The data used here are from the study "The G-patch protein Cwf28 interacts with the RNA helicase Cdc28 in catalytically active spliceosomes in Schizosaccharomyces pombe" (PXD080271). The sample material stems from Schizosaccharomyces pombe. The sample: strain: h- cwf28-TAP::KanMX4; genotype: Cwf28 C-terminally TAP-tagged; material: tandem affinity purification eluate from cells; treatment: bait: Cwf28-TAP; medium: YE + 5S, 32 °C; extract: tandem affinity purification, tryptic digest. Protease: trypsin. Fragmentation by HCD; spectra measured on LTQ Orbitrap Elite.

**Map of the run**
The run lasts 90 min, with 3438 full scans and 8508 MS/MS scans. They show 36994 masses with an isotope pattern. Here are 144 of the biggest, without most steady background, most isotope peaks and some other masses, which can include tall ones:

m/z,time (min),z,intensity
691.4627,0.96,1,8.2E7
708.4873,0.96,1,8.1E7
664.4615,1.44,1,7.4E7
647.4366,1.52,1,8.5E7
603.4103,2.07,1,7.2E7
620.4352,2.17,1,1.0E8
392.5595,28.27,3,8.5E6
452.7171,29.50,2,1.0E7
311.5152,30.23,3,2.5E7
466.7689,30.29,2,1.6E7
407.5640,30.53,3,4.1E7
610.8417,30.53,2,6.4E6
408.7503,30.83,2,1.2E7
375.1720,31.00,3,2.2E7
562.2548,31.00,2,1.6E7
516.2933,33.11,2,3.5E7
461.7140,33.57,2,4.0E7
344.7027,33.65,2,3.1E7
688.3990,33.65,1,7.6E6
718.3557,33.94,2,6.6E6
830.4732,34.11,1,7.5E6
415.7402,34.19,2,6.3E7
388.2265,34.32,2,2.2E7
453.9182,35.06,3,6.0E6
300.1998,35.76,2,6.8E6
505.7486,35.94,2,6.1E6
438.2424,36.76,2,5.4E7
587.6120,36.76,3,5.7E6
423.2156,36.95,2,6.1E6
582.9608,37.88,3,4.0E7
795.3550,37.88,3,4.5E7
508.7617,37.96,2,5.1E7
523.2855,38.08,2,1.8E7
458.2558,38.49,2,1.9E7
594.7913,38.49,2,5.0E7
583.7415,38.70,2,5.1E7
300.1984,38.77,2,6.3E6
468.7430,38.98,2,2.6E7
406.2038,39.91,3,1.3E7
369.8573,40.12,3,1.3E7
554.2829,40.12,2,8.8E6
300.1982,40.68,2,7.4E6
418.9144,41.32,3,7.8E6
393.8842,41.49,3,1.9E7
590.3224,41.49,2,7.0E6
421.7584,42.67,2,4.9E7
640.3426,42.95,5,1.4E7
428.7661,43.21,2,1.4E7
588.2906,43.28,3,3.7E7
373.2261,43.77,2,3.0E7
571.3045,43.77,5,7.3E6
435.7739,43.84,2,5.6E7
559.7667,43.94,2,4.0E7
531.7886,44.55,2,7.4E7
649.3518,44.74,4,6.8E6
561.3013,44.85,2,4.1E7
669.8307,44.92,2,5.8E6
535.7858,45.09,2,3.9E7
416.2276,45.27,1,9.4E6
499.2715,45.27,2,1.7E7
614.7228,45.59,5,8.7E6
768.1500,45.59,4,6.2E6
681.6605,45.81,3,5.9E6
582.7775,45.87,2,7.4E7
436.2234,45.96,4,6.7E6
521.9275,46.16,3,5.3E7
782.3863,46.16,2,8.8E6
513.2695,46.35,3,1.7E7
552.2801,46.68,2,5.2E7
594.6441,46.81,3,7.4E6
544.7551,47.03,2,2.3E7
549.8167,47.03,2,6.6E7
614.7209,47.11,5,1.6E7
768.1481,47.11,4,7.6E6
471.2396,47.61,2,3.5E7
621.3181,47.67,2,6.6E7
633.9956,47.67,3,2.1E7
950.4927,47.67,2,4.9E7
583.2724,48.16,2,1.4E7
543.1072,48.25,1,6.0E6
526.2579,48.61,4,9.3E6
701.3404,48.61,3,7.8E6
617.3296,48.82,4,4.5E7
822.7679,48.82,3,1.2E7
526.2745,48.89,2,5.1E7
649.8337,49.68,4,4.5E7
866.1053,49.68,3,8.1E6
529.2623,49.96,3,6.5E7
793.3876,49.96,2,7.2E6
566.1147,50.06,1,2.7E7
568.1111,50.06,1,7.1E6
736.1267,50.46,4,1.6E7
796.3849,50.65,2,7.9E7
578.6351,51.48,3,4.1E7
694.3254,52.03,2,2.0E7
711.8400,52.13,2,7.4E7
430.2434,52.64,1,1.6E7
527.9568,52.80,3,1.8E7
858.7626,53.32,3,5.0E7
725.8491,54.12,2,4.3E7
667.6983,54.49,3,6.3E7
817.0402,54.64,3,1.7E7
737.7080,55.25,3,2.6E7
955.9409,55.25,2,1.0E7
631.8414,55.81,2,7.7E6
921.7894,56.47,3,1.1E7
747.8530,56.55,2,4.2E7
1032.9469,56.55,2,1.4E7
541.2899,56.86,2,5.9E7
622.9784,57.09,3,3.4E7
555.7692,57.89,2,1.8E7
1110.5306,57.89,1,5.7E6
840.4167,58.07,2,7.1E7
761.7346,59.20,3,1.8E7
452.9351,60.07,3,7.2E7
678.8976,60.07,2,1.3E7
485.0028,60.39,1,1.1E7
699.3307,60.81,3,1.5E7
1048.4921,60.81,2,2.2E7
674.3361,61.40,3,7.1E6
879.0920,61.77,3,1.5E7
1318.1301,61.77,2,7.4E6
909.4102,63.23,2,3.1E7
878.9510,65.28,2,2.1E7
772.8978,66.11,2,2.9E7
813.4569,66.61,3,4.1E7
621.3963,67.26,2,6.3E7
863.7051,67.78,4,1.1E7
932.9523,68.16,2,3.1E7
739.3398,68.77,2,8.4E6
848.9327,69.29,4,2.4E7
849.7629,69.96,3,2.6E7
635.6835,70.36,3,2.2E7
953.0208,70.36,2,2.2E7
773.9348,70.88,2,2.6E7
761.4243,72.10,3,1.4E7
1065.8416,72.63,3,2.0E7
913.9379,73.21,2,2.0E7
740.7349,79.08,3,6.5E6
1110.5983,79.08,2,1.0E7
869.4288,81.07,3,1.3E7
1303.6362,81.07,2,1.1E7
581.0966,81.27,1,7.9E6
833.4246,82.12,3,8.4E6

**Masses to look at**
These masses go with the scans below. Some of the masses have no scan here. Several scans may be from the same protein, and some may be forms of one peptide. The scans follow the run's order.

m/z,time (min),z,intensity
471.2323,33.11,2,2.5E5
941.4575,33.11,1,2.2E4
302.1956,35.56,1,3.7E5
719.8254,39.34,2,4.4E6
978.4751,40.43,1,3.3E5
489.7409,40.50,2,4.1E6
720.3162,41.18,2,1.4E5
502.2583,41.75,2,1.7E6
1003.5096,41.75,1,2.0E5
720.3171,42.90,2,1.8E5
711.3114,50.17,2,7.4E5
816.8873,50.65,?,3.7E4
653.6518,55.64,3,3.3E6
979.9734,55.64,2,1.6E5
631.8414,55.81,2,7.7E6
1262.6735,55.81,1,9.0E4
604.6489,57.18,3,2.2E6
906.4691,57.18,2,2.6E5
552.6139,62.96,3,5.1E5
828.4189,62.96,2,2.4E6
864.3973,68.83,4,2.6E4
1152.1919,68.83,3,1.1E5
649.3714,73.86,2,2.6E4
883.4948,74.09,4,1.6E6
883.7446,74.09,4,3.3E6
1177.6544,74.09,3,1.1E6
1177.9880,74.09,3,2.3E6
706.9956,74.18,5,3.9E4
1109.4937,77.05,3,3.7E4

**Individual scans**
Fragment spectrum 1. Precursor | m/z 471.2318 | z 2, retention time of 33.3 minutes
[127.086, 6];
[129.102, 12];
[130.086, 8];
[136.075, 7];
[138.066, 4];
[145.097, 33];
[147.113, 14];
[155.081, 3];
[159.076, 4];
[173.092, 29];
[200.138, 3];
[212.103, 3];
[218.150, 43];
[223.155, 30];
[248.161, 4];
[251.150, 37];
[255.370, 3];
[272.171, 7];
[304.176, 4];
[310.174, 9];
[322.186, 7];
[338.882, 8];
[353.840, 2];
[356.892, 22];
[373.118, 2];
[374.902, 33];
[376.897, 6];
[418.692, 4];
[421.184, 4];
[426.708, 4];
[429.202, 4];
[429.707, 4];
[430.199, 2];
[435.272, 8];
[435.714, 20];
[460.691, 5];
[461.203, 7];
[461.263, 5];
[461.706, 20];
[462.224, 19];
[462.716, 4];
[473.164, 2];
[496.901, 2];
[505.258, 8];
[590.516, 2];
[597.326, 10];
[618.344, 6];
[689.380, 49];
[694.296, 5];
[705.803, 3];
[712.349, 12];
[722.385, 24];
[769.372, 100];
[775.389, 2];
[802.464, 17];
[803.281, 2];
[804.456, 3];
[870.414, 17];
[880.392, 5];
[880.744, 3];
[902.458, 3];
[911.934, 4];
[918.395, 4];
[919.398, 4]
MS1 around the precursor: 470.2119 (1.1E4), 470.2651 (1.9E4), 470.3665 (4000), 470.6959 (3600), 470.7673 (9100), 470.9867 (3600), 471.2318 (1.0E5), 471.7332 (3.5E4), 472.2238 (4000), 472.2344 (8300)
Top candidate: ATGDSSIYK (0.99)
Protein: Elongator complex protein 1 (elp1, O59704)
Annotation: 769.372 = y7, 145.097 = a2, 173.092 = b2, 435.714 = y8++, 462.224 = p-H2O++, 870.414 = y8, 147.113 = y1, 712.349 = y6, 129.102 = y1-H2O, 597.326 = y5, 310.174 = y2, 130.086 = y1-NH3, 136.075 = Y immonium, 462.716 = p-NH3++, 426.708 = y8-H2O++, 212.103 = b3-H2O, 155.081 = b2-H2O

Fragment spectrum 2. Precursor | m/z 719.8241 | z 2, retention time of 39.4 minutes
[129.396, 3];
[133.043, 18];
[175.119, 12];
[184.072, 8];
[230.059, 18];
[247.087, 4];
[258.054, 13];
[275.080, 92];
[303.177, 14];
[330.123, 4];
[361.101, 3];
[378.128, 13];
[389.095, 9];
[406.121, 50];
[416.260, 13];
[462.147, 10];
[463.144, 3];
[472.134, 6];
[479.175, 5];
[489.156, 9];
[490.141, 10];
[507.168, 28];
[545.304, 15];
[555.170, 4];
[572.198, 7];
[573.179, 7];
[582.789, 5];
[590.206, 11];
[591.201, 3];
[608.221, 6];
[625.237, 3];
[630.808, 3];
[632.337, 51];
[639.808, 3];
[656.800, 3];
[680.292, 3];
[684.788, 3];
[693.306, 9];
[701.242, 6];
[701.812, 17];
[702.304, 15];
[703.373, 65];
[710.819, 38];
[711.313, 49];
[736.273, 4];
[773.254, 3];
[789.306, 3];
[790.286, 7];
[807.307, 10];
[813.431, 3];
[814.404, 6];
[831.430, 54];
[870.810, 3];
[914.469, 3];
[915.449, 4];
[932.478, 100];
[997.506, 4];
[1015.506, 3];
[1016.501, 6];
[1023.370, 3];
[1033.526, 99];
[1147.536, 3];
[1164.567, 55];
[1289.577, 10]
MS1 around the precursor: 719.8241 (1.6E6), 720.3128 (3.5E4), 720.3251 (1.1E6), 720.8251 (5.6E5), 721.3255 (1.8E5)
Top candidate: C(+57.02)NMTTQASELQR (0.99)
Protein: Elongator complex protein 1 (elp1, O59704)
Annotation: 932.478 = y8, 1033.526 = y9, 275.080 = b2, 703.373 = y6, 1164.567 = y10, 831.430 = y7, 632.337 = y5, 406.121 = b3, 711.313 = p-NH3++, 710.819 = p-H2O++, 507.168 = b4, 133.043 = a1, 545.304 = y4, 303.177 = y2, 258.054 = b2-NH3, 416.260 = y3, 378.128 = a3, 175.119 = y1, 590.206 = b5-H2O, 490.141 = b4-NH3, 807.307 = b7, 389.095 = b3-NH3, 489.156 = b4-H2O, 790.286 = b7-NH3, 1016.501 = y9-NH3, 608.221 = b5, 814.404 = y7-NH3, 582.789 = y10++, 479.175 = a4, 736.273 = b6, 915.449 = y8-NH3, 247.087 = a2, 789.306 = b7-H2O, 1015.506 = y9-H2O, 914.469 = y8-H2O, 639.808 = y11++, 630.808 = y11-H2O++, 1147.536 = y10-NH3

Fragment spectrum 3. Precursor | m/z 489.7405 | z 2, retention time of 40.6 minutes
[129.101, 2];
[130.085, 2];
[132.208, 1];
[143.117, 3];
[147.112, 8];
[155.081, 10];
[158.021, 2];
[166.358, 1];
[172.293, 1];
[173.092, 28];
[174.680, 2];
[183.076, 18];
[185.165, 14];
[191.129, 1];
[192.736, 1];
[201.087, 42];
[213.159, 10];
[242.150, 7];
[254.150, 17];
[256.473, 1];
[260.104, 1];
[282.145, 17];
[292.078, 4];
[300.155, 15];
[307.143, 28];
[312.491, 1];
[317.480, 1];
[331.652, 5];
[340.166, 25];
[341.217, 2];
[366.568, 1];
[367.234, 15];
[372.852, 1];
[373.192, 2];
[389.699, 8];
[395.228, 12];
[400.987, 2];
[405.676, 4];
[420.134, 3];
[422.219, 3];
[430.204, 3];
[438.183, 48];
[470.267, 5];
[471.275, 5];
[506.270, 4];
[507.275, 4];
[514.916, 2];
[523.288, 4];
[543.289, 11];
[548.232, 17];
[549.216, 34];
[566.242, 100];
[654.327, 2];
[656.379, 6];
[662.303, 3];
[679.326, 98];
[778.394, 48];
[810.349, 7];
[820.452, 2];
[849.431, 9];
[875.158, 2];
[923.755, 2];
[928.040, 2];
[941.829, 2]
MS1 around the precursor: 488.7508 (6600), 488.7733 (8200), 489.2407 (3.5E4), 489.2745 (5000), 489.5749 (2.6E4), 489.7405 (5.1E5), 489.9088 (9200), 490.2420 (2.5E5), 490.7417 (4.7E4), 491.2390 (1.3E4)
Top candidate: EAVIQMC(+57.02)K (0.99)
Protein: Elongator complex protein 1 (elp1, O59704)
Annotation: 566.242 = y4, 679.326 = y5, 778.394 = y6, 438.183 = y3, 201.087 = b2, 549.216 = y4-NH3, 173.092 = a2, 307.143 = y2, 340.166 = y5++, 183.076 = b2-H2O, 548.232 = y4-H2O, 282.145 = b3-H2O, 300.155 = b3, 185.165 = VI-CO internal, 395.228 = b4-H2O, 213.159 = VI internal, 849.431 = y7, 147.112 = y1, 389.699 = y6++, 242.150 = IQ internal, 331.652 = y5-NH3++, 292.078 = MC(+57.02) internal, 523.288 = b5-H2O, 662.303 = y5-NH3, 420.134 = QMC(+57.02) internal, 341.217 = VIQ internal, 130.085 = y1-NH3, 654.327 = b6-H2O, 373.192 = IQM internal, 129.101 = y1-H2O, 260.104 = QM internal

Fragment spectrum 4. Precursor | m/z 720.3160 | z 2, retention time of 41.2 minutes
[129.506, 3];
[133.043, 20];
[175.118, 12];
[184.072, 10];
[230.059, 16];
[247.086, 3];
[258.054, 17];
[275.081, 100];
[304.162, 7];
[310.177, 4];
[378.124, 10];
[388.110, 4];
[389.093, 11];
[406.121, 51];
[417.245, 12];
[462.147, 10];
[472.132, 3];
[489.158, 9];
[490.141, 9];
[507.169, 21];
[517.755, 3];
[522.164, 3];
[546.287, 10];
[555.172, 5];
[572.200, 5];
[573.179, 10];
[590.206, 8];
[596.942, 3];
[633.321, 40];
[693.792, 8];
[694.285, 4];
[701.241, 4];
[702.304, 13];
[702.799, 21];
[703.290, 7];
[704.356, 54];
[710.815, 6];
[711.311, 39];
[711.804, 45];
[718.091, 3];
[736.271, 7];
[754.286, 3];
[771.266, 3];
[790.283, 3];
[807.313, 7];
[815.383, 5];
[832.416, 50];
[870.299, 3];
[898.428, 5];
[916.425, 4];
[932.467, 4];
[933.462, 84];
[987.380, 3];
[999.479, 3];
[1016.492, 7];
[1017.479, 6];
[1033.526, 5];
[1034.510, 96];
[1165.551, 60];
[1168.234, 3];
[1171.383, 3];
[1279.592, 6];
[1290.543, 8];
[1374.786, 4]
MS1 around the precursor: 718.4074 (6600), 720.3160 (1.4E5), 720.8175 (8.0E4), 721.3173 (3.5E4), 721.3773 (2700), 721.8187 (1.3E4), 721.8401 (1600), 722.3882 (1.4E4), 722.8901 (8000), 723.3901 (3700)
Against scan 2, this peptide measures about 0.98 Da heavier. Shared peaks include that scan's b2, b3, b4, b6, b7 and y1. Moved by the same mass: that scan's y2 to 304.162, y3 to 417.245, y4 to 546.287, y5 to 633.321, y6 to 704.356.
Top candidate: C(+57.02)NMTTQASELQ(+0.98)R (0.99)
Protein: Elongator complex protein 1 (elp1, O59704)
Annotation: 275.081 = b2, 1034.510 = y9, 933.462 = y8, 1165.551 = y10, 704.356 = y6, 406.121 = b3, 832.416 = y7, 711.804 = p-NH3++, 633.321 = y5, 711.311 = p-H2O++, 507.169 = b4, 133.043 = a1, 258.054 = b2-NH3, 417.245 = y3, 175.118 = y1, 389.093 = b3-NH3, 546.287 = y4, 378.124 = a3, 490.141 = b4-NH3, 489.158 = b4-H2O, 590.206 = b5-H2O, 736.271 = b6, 807.313 = b7, 304.162 = y2, 1016.492 = y9-H2O, 1017.479 = y9-NH3, 1279.592 = y11, 815.383 = y7-NH3, 388.110 = b3-H2O, 517.755 = y9++, 790.283 = b7-NH3, 247.086 = a2

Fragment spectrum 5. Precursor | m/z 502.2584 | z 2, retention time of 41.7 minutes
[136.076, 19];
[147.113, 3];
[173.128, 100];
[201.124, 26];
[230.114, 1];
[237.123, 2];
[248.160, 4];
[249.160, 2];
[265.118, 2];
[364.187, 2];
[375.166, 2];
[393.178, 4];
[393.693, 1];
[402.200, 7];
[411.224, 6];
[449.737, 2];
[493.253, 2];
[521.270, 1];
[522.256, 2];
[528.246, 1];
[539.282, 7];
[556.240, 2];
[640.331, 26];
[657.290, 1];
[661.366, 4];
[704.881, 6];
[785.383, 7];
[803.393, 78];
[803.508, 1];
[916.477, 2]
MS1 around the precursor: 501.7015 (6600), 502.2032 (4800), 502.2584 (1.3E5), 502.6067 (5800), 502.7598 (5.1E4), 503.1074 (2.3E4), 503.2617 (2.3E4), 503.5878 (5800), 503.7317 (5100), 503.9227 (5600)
Top candidate: SLYTQYTK (0.99)
Protein: Elongator complex protein 1 (elp1, O59704)
Annotation: 173.128 = a2, 803.393 = y6, 201.124 = b2, 640.331 = y5, 136.076 = Y immonium, 402.200 = y6++, 785.383 = y6-H2O, 539.282 = y4, 411.224 = y3, 393.178 = YTQ internal, 248.160 = y2, 147.113 = y1, 265.118 = YT internal, 364.187 = b3, 449.737 = y7-H2O++, 237.123 = YT-CO internal, 375.166 = YTQ-H2O internal, 522.256 = y4-NH3, 493.253 = p-H2O++, 556.240 = YTQY internal, 916.477 = y7, 230.114 = TQ internal, 521.270 = y4-H2O

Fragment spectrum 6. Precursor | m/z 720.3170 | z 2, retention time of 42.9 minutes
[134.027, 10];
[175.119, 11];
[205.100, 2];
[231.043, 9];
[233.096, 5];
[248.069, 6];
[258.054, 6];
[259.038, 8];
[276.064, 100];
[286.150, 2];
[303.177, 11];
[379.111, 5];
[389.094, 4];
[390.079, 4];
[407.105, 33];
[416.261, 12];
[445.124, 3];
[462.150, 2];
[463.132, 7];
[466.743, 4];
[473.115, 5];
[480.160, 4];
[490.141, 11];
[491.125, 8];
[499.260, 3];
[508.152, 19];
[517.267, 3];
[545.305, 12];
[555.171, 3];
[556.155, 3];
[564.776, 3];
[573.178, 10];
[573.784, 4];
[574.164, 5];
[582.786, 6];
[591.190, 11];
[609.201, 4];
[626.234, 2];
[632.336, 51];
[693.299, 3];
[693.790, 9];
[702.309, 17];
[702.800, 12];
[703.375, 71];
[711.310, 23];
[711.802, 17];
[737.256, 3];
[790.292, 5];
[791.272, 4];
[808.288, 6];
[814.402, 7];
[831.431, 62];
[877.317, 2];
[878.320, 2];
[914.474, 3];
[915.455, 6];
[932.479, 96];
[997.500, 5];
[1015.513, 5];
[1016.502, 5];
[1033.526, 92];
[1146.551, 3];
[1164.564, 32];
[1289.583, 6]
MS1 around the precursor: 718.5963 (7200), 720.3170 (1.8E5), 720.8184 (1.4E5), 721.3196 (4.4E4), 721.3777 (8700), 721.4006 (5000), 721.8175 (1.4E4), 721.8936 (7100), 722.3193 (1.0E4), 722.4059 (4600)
Compared with scan 2, this peptide measures about 0.99 Da heavier. Recurring here: that scan's y4, y5, y6, y7, y8, y9, y10 and y10++. Moved by the same mass: scan 2's b2 to 276.064, b3 to 407.105, b4 to 508.152, b5 to 609.201, b6 to 737.256.
Top candidate: C(+57.02)N(+0.98)MTTQASELQR (0.99)
Protein: Elongator complex protein 1 (elp1, O59704)
Annotation: 276.064 = b2, 932.479 = y8, 1033.526 = y9, 703.375 = y6, 831.431 = y7, 632.336 = y5, 407.105 = b3, 1164.564 = y10, 711.310 = p-H2O++, 508.152 = b4, 711.802 = p-NH3++, 545.305 = y4, 416.261 = y3, 303.177 = y2, 175.119 = y1, 591.190 = b5-H2O, 490.141 = b4-H2O, 491.125 = b4-NH3, 259.038 = b2-NH3, 814.402 = y7-NH3, 808.288 = b7, 258.054 = b2-H2O, 248.069 = a2, 915.455 = y8-NH3, 582.786 = y10++, 379.111 = a3, 1016.502 = y9-NH3, 1015.513 = y9-H2O, 790.292 = b7-H2O, 233.096 = MT internal, 389.094 = b3-H2O, 390.079 = b3-NH3, 573.784 = y10-H2O++, 480.160 = a4, 791.272 = b7-NH3, 609.201 = b5, 466.743 = y8++, 737.256 = b6, 1146.551 = y10-H2O, 914.474 = y8-H2O, 517.267 = y9++, 205.100 = MT-CO internal, 286.150 = y2-NH3, 878.320 = b8-H2O 13C, 877.317 = b8-H2O

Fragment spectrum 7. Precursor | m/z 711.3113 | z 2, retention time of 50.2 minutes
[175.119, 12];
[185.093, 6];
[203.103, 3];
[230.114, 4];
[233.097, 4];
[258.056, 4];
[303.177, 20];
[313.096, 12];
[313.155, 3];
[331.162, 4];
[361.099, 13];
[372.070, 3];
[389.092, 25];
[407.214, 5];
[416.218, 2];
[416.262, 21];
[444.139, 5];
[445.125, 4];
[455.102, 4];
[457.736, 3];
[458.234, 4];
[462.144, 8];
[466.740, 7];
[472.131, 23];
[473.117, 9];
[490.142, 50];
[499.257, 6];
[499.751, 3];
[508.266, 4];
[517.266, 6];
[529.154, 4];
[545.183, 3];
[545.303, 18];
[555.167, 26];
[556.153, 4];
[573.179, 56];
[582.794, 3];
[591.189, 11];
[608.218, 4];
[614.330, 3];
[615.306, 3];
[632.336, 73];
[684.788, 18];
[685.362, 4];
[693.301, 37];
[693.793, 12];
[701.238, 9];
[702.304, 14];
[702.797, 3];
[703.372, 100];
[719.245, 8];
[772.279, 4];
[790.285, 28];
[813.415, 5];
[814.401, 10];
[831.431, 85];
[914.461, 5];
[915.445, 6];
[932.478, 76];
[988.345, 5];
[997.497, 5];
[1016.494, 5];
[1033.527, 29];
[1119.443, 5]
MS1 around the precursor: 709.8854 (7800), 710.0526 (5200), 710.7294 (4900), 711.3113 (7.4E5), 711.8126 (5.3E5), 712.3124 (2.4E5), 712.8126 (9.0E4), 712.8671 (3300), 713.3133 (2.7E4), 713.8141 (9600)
Compared with scan 2, this peptide measures about 17.03 Da lighter. The peaks in common include that scan's y2, y3, y4, y5, y6, y7, y8 and y9. Moved by the same mass: that scan's b2 to 258.056, b3 to 389.092, b4 to 490.142, b5 to 591.189, b6 to 719.245.
Top candidate: C(+57.02)N(-17.03)MTTQASELQR (0.70); alternatively anything else (0.30)
Protein: Elongator complex protein 1 (elp1, O59704), if the peptide is right
Annotation: 703.372 = y6, 831.431 = y7, 932.478 = y8, 632.336 = y5, 573.179 = b5-H2O, 490.142 = b4, 1033.527 = y9, 790.285 = b7, 389.092 = b3, 472.131 = b4-H2O, 416.262 = y3, 303.177 = y2, 545.303 = y4, 702.304 = p-H2O++, 361.099 = a3, 175.119 = y1, 591.189 = b5, 814.401 = y7-NH3, 701.238 = b6-H2O, 473.117 = b4-NH3, 462.144 = a4, 719.245 = b6, 466.740 = y8++, 185.093 = TT-H2O internal, 915.445 = y8-NH3, 517.266 = y9++, 407.214 = y7-H2O++, 813.415 = y7-H2O, 1119.443 = b10, 988.345 = b9-H2O, 1016.494 = y9-NH3, 914.461 = y8-H2O, 230.114 = TQ internal, 331.162 = TTQ internal, 772.279 = b7-H2O, 685.362 = y6-H2O, 258.056 = b2, 458.234 = y8-NH3++, 233.097 = MT internal, 508.266 = y9-H2O++, 372.070 = b3-NH3, 615.306 = y5-NH3, 614.330 = y5-H2O, 702.797 = p-NH3++, 457.736 = y8-H2O++, 203.103 = TT internal, 416.218 = y7++

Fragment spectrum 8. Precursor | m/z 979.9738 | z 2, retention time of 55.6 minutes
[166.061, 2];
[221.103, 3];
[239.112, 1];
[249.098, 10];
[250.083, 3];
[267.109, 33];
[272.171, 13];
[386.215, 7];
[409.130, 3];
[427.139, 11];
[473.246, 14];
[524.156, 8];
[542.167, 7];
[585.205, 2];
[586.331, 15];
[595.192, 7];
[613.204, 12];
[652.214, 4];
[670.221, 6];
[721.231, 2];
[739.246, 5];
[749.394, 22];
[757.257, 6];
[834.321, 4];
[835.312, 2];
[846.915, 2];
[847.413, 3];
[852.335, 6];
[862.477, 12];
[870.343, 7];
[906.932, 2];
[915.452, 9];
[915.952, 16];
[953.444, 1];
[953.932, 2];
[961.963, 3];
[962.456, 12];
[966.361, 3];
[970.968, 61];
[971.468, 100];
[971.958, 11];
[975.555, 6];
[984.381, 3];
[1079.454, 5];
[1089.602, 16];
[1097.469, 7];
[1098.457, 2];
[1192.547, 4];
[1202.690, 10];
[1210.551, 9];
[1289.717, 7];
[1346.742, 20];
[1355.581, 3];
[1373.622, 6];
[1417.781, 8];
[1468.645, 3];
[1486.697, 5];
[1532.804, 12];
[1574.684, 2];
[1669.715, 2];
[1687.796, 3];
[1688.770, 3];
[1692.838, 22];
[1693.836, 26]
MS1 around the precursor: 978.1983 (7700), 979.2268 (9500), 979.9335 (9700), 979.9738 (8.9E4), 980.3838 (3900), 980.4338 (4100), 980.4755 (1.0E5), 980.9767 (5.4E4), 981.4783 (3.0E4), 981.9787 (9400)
Top candidate: EHC(+57.02)DAGSINLLYLSNPR (0.99)
Protein: Elongator complex protein 1 (elp1, O59704)
Annotation: 971.468 = p-NH3++, 970.968 = p-H2O++, 267.109 = b2, 1693.836 = y15 13C, 749.394 = y6, 1692.838 = y15, 1346.742 = y12, 1089.602 = y9, 915.952 = y16++ 13C, 586.331 = y5, 473.246 = y4, 272.171 = y2, 862.477 = y7, 613.204 = b5, 1532.804 = y14, 427.139 = b3, 249.098 = b2-H2O, 1202.690 = y10, 1210.551 = b11, 915.452 = y16++, 1417.781 = y13, 524.156 = b4-H2O, 595.192 = b5-H2O, 1289.717 = y11, 542.167 = b4, 386.215 = y3, 1097.469 = b10, 870.343 = b8, 757.257 = b7, 1373.622 = b12, 975.555 = y8, 852.335 = b8-H2O, 670.221 = b6, 739.246 = b7-H2O, 1079.454 = b10-H2O, 1486.697 = b13, 652.214 = b6-H2O, 1192.547 = b11-H2O, 409.130 = b3-H2O, 984.381 = b9, 847.413 = y15++ 13C, 846.915 = y15++, 585.205 = a5, 906.932 = y16-NH3++, 239.112 = a2

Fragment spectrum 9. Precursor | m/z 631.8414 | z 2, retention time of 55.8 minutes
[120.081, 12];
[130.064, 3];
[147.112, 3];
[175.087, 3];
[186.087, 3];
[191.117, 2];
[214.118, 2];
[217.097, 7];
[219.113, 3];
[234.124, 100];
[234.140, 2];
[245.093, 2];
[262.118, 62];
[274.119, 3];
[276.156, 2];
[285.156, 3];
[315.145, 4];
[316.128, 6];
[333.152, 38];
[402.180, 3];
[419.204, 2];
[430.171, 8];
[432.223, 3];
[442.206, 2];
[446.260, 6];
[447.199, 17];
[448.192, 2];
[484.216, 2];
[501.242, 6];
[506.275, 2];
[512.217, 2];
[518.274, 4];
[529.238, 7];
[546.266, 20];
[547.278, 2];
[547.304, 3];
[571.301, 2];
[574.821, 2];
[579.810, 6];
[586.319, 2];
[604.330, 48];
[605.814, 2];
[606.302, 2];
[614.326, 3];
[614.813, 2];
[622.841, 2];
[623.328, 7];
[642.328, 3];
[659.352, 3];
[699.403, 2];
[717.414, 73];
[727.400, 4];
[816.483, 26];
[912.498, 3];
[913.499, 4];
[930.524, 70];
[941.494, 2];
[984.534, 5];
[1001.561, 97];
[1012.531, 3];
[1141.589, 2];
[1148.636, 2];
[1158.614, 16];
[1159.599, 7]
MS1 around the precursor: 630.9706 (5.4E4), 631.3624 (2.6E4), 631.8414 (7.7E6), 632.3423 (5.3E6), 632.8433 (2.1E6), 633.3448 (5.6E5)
Top candidate: NFANVIGTIGEK (0.99)
Protein: Elongator complex protein 1 (elp1, O59704)
Annotation: 234.124 = a2, 1001.561 = y10, 717.414 = y7, 930.524 = y9, 262.118 = b2, 604.330 = y6, 333.152 = b3, 816.483 = y8, 546.266 = b5, 447.199 = b4, 120.081 = F immonium, 430.171 = b4-NH3, 623.328 = p-NH3++, 529.238 = b5-NH3, 446.260 = y4, 316.128 = b3-NH3, 984.534 = y10-NH3, 518.274 = a5, 315.145 = b3-H2O, 913.499 = y9-NH3, 432.223 = FANV internal, 285.156 = ANV internal, 186.087 = AN internal, 547.304 = y5, 659.352 = b6, 642.328 = b6-NH3, 219.113 = FA internal, 912.498 = b9-H2O, 147.112 = y1, 245.093 = b2-NH3, 586.319 = y6-H2O, 622.841 = p-H2O++, 574.821 = y11++, 419.204 = a4, 214.118 = NV internal, 1148.636 = y11, 191.117 = FA-CO internal, 276.156 = y2, 699.403 = y7-H2O

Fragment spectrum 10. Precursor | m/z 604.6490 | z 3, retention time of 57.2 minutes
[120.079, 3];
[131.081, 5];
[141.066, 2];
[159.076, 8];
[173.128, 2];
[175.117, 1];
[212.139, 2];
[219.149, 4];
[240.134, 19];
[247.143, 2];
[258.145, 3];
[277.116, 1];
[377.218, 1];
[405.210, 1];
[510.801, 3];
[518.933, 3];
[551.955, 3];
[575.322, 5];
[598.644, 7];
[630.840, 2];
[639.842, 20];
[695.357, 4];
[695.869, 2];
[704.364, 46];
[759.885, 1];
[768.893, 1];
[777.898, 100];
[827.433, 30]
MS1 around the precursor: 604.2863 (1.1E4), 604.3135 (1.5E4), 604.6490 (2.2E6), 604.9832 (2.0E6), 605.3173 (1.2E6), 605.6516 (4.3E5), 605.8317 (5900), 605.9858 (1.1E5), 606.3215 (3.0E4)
Top candidate: GTVFEEEYLVNSLRR (0.99)
Protein: Elongator complex protein 1 (elp1, O59704)
Annotation: 777.898 = y12++, 704.364 = y11++, 827.433 = y13++, 639.842 = y10++, 240.134 = b3-H2O, 159.076 = b2, 598.644 = p-H2O+++, 131.081 = a2, 575.322 = y9++, 219.149 = VF-CO internal, 695.357 = y11-H2O++, 258.145 = b3, 518.933 = y12+++, 551.955 = y13+++, 120.079 = F immonium, 510.801 = y8++, 247.143 = VF internal, 141.066 = b2-H2O, 630.840 = y10-H2O++, 277.116 = FE internal, 768.893 = y12-H2O++, 377.218 = a4, 175.117 = y1, 405.210 = b4

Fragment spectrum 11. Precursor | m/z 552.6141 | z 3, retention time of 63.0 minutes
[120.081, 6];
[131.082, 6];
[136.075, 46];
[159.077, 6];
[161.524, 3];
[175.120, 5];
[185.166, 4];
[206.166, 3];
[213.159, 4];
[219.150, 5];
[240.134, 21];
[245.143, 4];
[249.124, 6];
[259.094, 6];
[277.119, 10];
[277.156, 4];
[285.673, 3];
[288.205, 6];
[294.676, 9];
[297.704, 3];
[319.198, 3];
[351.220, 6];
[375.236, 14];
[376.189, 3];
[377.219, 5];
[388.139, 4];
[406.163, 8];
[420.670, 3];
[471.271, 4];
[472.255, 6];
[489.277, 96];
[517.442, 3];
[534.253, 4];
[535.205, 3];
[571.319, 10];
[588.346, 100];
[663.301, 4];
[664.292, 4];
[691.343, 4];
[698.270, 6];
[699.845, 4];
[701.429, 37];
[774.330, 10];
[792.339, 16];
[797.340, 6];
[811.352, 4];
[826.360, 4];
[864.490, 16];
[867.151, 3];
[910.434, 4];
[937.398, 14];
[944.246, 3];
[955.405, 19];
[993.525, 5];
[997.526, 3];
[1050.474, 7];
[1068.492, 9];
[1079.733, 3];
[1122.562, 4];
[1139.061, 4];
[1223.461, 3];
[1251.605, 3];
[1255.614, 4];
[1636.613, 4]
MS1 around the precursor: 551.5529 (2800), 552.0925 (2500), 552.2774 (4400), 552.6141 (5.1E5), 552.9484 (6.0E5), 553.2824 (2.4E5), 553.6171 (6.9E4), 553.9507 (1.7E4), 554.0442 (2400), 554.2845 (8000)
Relative to scan 10, the neutral mass is about 156.10 Da lighter. Shared peaks include that scan's b2 and y1. Shifted by that mass, divided by the ion's charge: scan 10's y12++ to 699.845 (y11++ here).
Top candidate: GTVFEEEYLVNSLR (0.99)
Protein: Elongator complex protein 1 (elp1, O59704)
Annotation: 588.346 = y5, 489.277 = y4, 136.075 = Y immonium, 701.429 = y6, 240.134 = b3-H2O, 955.405 = b8, 864.490 = y7, 792.339 = b7, 375.236 = y3, 937.398 = b8-H2O, 277.119 = FE internal, 571.319 = y5-NH3, 774.330 = b7-H2O, 294.676 = y5++, 1068.492 = b9, 406.163 = FEE internal, 1050.474 = b9-H2O, 259.094 = EE internal, 159.077 = b2, 249.124 = FE-CO internal, 351.220 = y6++, 131.082 = a2, 288.205 = y2, 120.081 = F immonium, 472.255 = y4-NH3, 993.525 = y8, 175.120 = y1, 534.253 = b5, 1122.562 = y9, 663.301 = b6, 245.143 = y4++, 699.845 = y11++, 185.166 = LV-CO internal, 691.343 = y11-NH3++, 213.159 = LV internal, 471.271 = y4-H2O, 277.156 = YL internal, 285.673 = y5-H2O++, 1251.605 = y10, 535.205 = FEEE internal, 376.189 = VFE internal

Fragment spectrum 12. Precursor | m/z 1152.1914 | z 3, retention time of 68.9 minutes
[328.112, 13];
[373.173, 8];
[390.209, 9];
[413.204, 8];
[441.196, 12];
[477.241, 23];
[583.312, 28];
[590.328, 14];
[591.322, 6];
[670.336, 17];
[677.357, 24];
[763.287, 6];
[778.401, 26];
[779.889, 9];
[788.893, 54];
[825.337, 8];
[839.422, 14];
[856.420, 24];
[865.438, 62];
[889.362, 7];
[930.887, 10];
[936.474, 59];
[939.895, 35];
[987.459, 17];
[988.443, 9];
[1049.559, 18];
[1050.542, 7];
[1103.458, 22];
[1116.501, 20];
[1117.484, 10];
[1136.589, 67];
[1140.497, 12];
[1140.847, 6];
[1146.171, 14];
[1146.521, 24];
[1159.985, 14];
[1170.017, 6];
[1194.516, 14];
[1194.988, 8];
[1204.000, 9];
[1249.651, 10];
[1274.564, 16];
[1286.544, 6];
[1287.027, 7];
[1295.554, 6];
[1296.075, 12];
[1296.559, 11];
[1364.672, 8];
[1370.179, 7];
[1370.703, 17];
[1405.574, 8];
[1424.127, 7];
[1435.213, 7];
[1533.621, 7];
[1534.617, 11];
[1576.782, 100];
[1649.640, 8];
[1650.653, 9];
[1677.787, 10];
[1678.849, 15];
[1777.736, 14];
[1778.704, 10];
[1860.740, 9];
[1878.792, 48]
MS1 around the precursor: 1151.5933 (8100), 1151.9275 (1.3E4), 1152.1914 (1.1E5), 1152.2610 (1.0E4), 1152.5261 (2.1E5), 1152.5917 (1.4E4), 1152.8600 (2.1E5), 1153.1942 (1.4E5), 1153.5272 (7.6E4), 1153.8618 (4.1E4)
Top candidate: KEDPISWMEGTMEDQTPDDISLASTSLSTNR (0.99)
Protein: Elongator complex protein 1 (elp1, O59704)
Annotation: 1576.782 = y15, 1136.589 = y11, 865.438 = y8, 936.474 = y9, 788.893 = y15++, 1878.792 = b16, 939.895 = b16++, 583.312 = b5, 778.401 = y7, 1146.521 = p-NH3+++, 677.357 = y6, 856.420 = b7, 477.241 = y4, 1103.458 = b19++, 1116.501 = b9, 1049.559 = y10, 987.459 = b8, 670.336 = b6, 1274.564 = b11, 1777.736 = b15, 1146.171 = p-H2O+++, 839.422 = y16++, 1194.516 = b21-H2O++, 590.328 = y5, 1159.985 = b20++, 328.112 = PDD internal, 441.196 = PDDI internal, 930.887 = b16-H2O++, 1249.651 = y12, 988.443 = b17++, 390.209 = y3, 779.889 = y15-H2O++, 373.173 = b3, 1194.988 = b21-NH3++, 413.204 = DPIS internal, 825.337 = b14++, 889.362 = b15++, 1424.127 = b26-H2O++, 1295.554 = b23++, 1286.544 = b23-H2O++, 1170.017 = y22++

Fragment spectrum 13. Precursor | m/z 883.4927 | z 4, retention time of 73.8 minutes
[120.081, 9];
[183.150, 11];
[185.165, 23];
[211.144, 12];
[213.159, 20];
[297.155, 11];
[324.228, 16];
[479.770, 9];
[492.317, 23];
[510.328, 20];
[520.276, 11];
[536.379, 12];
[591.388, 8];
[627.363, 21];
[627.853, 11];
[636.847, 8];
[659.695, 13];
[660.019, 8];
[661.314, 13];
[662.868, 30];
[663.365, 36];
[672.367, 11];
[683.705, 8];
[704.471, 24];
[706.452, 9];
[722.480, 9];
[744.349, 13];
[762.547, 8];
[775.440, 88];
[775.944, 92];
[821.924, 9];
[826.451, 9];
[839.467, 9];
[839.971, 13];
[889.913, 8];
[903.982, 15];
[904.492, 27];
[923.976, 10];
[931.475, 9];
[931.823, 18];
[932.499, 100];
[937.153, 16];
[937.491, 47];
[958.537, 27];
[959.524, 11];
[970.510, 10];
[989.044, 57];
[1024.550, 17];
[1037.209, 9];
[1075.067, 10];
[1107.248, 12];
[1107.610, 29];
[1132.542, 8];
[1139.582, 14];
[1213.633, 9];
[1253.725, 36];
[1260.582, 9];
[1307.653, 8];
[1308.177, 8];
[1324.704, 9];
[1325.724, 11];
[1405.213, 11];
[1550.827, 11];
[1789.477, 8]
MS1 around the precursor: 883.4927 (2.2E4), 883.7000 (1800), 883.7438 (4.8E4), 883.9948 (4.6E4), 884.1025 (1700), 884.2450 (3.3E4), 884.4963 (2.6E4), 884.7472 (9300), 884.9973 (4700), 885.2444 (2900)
Top candidate: VIPILSVPVSTFETALGEQPQAPVVPNVKPFEK (0.90)
Protein: Elongator complex protein 1 (elp1, O59704)
Annotation: 932.499 = y17++, 775.944 = y14++ 13C, 775.440 = y14++, 989.044 = y18++, 937.491 = y26+++ 13C, 1253.725 = y11, 958.537 = y8, 704.471 = b7-H2O, 185.165 = a2, 627.363 = y11++, 213.159 = b2, 510.328 = PILSV internal, 1024.550 = y19++, 937.153 = y26+++, 324.228 = IPI internal, 903.982 = y16++, 661.314 = PVSTFE internal, 659.695 = y18+++, 839.971 = y15++ 13C, 211.144 = IP internal, 536.379 = b5, 297.155 = PQA internal, 520.276 = y4, 183.150 = IP-CO internal, 923.976 = y17-NH3++, 479.770 = y8++, 120.081 = F immonium, 839.467 = y15++, 722.480 = b7

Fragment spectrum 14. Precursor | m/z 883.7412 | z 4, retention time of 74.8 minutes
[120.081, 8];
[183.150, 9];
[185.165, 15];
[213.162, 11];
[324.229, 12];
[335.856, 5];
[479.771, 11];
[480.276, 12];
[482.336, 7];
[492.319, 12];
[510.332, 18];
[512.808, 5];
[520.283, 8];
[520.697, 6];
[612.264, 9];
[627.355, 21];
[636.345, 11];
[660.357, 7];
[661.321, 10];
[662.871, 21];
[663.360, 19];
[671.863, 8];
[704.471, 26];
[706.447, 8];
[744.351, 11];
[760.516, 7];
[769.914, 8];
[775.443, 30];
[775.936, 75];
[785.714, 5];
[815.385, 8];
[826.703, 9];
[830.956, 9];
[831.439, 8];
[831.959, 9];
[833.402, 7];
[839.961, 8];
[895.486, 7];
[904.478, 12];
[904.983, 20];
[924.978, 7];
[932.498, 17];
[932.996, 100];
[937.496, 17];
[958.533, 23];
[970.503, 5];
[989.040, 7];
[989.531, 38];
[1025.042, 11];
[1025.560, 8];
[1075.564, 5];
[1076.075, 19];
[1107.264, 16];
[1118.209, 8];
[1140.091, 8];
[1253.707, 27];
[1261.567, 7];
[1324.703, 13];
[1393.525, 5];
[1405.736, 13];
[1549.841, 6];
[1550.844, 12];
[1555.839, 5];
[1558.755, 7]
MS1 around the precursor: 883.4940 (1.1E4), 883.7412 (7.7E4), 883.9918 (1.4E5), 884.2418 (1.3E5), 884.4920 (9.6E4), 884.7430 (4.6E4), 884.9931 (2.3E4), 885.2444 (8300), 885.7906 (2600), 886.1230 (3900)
Relative to scan 13, this peptide measures about 0.99 Da heavier. Recurring here: scan 13's b2, y4, y8, y8++, y11 and y11++. Shifted by that mass, divided by the ion's charge: scan 13's y14++ to 775.936, y15++ to 839.961, y16++ to 904.478, y17++ to 932.996, y18++ to 989.531.
Top candidate: VIPILSVPVSTFETALGEQPQ(+0.98)APVVPNVKPFEK (0.80); alternatively VIPILSVPVSTFETALGEQ(+0.98)PQAPVVPNVKPFEK (0.05); alternatively anything else (0.15)
Protein: Elongator complex protein 1 (elp1, O59704)
Annotation (top candidate): 932.996 = y17++, 775.936 = y14++, 989.531 = y18++, 1253.707 = y11, 704.471 = b7-H2O, 958.533 = y8, 627.355 = y11++, 904.983 = y16++ 13C, 937.496 = y26+++, 1107.264 = y31+++, 185.165 = a2, 1405.736 = y26++, 904.478 = y16++, 480.276 = y8++ 13C, 1550.844 = y14, 324.229 = IPI internal, 1025.042 = y19++, 213.162 = b2, 479.771 = y8++, 661.321 = PVSTFE internal, 830.956 = y15-H2O++, 839.961 = y15++, 120.081 = F immonium, 1140.091 = y21++, 831.439 = y15-NH3++, 520.283 = y4, 895.486 = y16-H2O++, 970.503 = y27+++, 1075.564 = y20++

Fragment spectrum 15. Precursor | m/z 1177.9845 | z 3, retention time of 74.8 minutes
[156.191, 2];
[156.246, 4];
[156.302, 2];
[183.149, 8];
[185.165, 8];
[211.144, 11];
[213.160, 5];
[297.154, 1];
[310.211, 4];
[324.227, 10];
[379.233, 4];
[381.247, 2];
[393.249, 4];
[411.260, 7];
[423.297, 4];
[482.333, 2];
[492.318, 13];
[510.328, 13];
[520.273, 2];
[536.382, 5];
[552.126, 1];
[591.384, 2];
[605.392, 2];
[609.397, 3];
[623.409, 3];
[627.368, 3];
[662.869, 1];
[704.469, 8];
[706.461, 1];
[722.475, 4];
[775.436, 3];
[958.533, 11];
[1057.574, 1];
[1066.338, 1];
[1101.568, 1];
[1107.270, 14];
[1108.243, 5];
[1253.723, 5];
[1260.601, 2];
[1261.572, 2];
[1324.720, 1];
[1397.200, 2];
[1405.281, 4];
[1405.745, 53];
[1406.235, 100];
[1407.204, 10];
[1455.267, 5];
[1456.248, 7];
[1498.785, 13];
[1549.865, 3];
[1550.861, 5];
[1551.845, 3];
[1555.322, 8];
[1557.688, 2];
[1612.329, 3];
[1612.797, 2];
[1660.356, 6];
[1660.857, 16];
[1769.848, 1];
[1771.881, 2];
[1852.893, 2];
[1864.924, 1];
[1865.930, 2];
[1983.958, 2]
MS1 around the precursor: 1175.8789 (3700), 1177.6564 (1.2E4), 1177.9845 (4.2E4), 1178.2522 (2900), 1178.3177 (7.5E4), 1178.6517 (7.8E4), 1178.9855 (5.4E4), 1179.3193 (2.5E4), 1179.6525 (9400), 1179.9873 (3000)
Relative to scan 13, this peptide measures about 0.99 Da heavier. Shared peaks include scan 13's b2, b5, b7, y4, y8, y11, y11++ and y14++.
Top candidate: VIPILSVPVSTFETALGEQ(+0.98)PQAPVVPNVKPFEK (0.60); alternatively VIPILSVPVSTFETALGEQPQ(+0.98)APVVPNVKPFEK (0.10); alternatively anything else (0.30)
Protein: Elongator complex protein 1 (elp1, O59704), if the peptide is right
Annotation (top candidate): 1406.235 = y26++ 13C, 1405.745 = y26++, 1107.270 = y31+++, 510.328 = PILSV internal, 1498.785 = y28++, 958.533 = y8, 324.227 = IPI internal, 704.469 = b7-H2O, 1555.322 = y29++, 185.165 = a2, 411.260 = PILS internal, 1550.861 = y14 13C, 1253.723 = y11, 1455.267 = y27++, 213.160 = b2, 536.382 = b5, 423.297 = b4, 393.249 = PVVP internal, 722.475 = b7, 310.211 = b3, 775.436 = y14++, 627.368 = y11++, 1549.865 = y14, 623.409 = b6, 1397.200 = y26-NH3++, 520.273 = y4, 605.392 = b6-H2O, 297.154 = PQA internal

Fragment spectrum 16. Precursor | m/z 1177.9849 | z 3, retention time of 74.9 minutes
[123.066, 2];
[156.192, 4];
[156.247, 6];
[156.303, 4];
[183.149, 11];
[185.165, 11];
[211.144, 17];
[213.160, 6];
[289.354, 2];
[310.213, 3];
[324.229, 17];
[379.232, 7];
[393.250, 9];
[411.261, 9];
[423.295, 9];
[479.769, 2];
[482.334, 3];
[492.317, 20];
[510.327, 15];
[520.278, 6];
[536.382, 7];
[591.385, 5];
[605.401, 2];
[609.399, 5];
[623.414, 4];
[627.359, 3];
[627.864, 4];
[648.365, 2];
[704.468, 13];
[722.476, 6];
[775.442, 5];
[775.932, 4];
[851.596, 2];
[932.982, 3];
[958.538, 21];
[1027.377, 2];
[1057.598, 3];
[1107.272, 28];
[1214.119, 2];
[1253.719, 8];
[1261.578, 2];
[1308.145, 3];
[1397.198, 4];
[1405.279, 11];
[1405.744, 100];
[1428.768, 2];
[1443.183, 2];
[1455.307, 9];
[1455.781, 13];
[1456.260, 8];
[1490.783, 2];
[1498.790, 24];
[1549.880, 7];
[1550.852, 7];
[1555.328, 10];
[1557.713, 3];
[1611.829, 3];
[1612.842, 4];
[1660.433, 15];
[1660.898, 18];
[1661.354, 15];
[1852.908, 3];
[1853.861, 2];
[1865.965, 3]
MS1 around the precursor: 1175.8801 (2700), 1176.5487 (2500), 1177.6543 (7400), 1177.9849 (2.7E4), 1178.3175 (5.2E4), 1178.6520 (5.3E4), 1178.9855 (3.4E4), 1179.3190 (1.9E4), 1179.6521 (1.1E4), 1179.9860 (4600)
Relative to scan 13, the neutral mass is about 0.99 Da heavier. The peaks in common include that scan's b5, b7, y4, y8, y8++, y11, y11++ and y14++. Shifted by that mass, divided by the ion's charge: that scan's y17++ to 932.982.
Top candidate: VIPILSVPVSTFETALGEQ(+0.98)PQAPVVPNVKPFEK (0.50); alternatively VIPILSVPVSTFETALGEQPQ(+0.98)APVVPNVKPFEK (0.25); alternatively anything else (0.25)
Protein: Elongator complex protein 1 (elp1, O59704), if the peptide is right
Annotation (top candidate): 1405.744 = y26++, 1107.272 = y31+++, 1498.790 = y28++, 958.538 = y8, 1660.898 = y15-H2O, 324.229 = IPI internal, 211.144 = IP internal, 510.327 = PILSV internal, 704.468 = b7-H2O, 183.149 = IP-CO internal, 185.165 = a2, 1555.328 = y29++, 411.261 = PILS internal, 393.250 = PVVP internal, 423.295 = b4, 1253.719 = y11, 1549.880 = y14, 536.382 = b5, 520.278 = y4, 722.476 = b7, 213.160 = b2, 775.442 = y14++, 627.864 = y11++ 13C, 623.414 = b6, 310.213 = b3, 1057.598 = y9, 627.359 = y11++, 932.982 = y17++, 648.365 = y5, 605.401 = b6-H2O, 479.769 = y8++

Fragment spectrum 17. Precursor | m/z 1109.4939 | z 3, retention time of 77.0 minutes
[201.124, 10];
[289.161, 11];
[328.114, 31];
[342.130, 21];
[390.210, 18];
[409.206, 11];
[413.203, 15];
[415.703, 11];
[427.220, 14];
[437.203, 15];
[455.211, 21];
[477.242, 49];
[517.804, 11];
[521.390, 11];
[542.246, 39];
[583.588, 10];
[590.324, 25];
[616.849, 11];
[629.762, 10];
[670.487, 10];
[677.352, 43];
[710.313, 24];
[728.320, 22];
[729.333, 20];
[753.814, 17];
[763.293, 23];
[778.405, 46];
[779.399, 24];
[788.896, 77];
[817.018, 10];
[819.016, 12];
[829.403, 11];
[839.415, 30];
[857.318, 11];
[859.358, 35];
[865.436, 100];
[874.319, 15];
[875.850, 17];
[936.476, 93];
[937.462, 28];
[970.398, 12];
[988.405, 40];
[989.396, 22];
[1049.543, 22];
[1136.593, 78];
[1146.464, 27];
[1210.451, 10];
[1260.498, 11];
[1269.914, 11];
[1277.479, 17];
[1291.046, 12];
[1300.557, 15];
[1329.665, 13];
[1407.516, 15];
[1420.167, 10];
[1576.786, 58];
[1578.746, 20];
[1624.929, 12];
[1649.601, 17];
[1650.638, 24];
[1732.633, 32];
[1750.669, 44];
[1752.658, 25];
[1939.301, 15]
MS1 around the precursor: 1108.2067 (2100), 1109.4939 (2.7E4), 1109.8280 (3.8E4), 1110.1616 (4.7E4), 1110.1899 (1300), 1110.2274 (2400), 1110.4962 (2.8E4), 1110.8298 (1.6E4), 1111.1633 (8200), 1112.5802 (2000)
Relative to scan 12, this peptide measures about 128.09 Da lighter. Recurring here: that scan's y7, y8, y9, y10, y11, y15, y15++ and y16++. Moved by the same mass: that scan's b5 to 455.211 (b4 here), b6 to 542.246 (b5 here), b7 to 728.320 (b6 here), b8 to 859.358 (b7 here), b9 to 988.405 (b8 here).
Top candidate: EDPISWMEGTMEDQTPDDISLASTSLSTNR (0.99)
Protein: Elongator complex protein 1 (elp1, O59704)
Annotation: 865.436 = y8, 936.476 = y9, 1136.593 = y11, 788.896 = y15++, 1576.786 = y15, 477.242 = y4, 778.405 = y7, 1750.669 = b15, 677.352 = y6, 988.405 = b8, 542.246 = b5, 859.358 = b7, 328.114 = PDD internal, 839.415 = y16++, 1146.464 = b10, 590.324 = y5, 710.313 = b6-H2O, 728.320 = b6, 1049.543 = y10, 342.130 = b3, 455.211 = b4, 390.210 = y3, 437.203 = b4-H2O, 413.203 = DPIS internal, 427.220 = a4, 970.398 = b8-H2O, 289.161 = y2, 201.124 = IS internal

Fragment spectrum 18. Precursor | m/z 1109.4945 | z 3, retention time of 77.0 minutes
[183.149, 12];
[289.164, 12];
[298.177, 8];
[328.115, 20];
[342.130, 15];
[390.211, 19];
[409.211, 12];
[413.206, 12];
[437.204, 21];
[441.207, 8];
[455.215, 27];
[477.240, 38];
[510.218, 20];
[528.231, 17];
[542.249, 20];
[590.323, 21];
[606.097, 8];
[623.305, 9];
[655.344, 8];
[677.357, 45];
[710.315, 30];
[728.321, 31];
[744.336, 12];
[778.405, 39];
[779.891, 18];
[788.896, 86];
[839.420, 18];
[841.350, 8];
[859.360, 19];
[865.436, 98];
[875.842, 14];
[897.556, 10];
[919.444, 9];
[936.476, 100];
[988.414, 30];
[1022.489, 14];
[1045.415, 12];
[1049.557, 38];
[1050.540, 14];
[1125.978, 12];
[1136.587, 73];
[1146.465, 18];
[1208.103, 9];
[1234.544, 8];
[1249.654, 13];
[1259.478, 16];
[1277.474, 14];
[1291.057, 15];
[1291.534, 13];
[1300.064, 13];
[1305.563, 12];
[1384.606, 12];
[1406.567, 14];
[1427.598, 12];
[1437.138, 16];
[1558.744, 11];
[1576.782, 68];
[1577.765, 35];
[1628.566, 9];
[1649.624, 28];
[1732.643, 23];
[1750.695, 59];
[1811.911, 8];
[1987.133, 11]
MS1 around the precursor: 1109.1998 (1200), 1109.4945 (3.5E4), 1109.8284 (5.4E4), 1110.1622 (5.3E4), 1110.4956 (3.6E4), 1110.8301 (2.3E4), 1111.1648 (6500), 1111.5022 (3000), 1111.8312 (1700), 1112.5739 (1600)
The same precursor as scan 17 and at about the same time. The peaks in common include that scan's y7, y8, y9, y10, y11, y15, y15++ and y16++.
Top candidate: EDPISWMEGTMEDQTPDDISLASTSLSTNR (0.99)
Protein: Elongator complex protein 1 (elp1, O59704)
Annotation: 936.476 = y9, 865.436 = y8, 788.896 = y15++, 1136.587 = y11, 1576.782 = y15, 1750.695 = b15, 677.357 = y6, 778.405 = y7, 477.240 = y4, 1049.557 = y10, 728.321 = b6, 710.315 = b6-H2O, 988.414 = b8, 1649.624 = b14, 455.215 = b4, 590.323 = y5, 437.204 = b4-H2O, 542.249 = b5, 328.115 = PDD internal, 390.211 = y3, 859.360 = b7, 1146.465 = b10, 779.891 = y15-H2O++, 839.420 = y16++, 528.231 = PDDIS internal, 1291.057 = y24-H2O++, 342.130 = b3, 1406.567 = b12, 1300.064 = y24++, 1249.654 = y12, 289.164 = y2, 1384.606 = y25-NH3++, 1045.415 = b9, 744.336 = PISWME internal, 1558.744 = y15-H2O, 919.444 = y9-NH3, 841.350 = b7-H2O, 298.177 = PIS internal, 1234.544 = y23++

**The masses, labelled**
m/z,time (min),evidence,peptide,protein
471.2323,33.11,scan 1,ATGDSSIYK,elp1
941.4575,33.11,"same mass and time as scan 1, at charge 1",ATGDSSIYK,elp1
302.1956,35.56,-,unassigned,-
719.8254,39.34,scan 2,C(+57.02)NMTTQASELQR,elp1
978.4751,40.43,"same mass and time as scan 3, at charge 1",EAVIQMC(+57.02)K,elp1
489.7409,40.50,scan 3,EAVIQMC(+57.02)K,elp1
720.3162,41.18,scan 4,C(+57.02)NMTTQASELQ(+0.98)R,elp1
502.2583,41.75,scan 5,SLYTQYTK,elp1
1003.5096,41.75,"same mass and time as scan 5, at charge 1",SLYTQYTK,elp1
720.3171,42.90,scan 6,C(+57.02)N(+0.98)MTTQASELQR,elp1
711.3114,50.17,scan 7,C(+57.02)N(-17.03)MTTQASELQR (uncertain),"elp1, if the peptide is right"
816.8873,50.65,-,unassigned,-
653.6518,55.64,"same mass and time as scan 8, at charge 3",EHC(+57.02)DAGSINLLYLSNPR,elp1
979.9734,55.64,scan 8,EHC(+57.02)DAGSINLLYLSNPR,elp1
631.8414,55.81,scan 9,NFANVIGTIGEK,elp1
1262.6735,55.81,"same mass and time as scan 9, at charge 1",NFANVIGTIGEK,elp1
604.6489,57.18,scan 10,GTVFEEEYLVNSLRR,elp1
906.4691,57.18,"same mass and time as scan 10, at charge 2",GTVFEEEYLVNSLRR,elp1
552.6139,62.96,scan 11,GTVFEEEYLVNSLR,elp1
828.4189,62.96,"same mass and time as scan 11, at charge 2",GTVFEEEYLVNSLR,elp1
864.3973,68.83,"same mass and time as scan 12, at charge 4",KEDPISWMEGTMEDQTPDDISLASTSLSTNR,elp1
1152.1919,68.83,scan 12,KEDPISWMEGTMEDQTPDDISLASTSLSTNR,elp1
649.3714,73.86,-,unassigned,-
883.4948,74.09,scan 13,VIPILSVPVSTFETALGEQPQAPVVPNVKPFEK,elp1
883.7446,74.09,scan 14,VIPILSVPVSTFETALGEQPQ(+0.98)APVVPNVKPFEK (site uncertain),elp1
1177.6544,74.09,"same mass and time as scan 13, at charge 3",VIPILSVPVSTFETALGEQPQAPVVPNVKPFEK,elp1
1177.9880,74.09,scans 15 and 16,VIPILSVPVSTFETALGEQ(+0.98)PQAPVVPNVKPFEK (uncertain),"elp1, if the peptide is right"
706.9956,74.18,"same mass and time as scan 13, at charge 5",VIPILSVPVSTFETALGEQPQAPVVPNVKPFEK,elp1
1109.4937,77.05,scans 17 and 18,EDPISWMEGTMEDQTPDDISLASTSLSTNR,elp1

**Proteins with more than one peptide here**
- Scans 1, 2, 3, 4, 5, 6, 8, 9, 10, 11, 12, 13, 14, 17 and 18: 11 peptides of Elongator complex protein 1 (elp1, O59704). These scans cover residues 1005-1029, 1042-1050, 1090-1128, 1156-1170 and 1192-1248 of its 1253 residues. Scans 7, 15 and 16 may belong here too.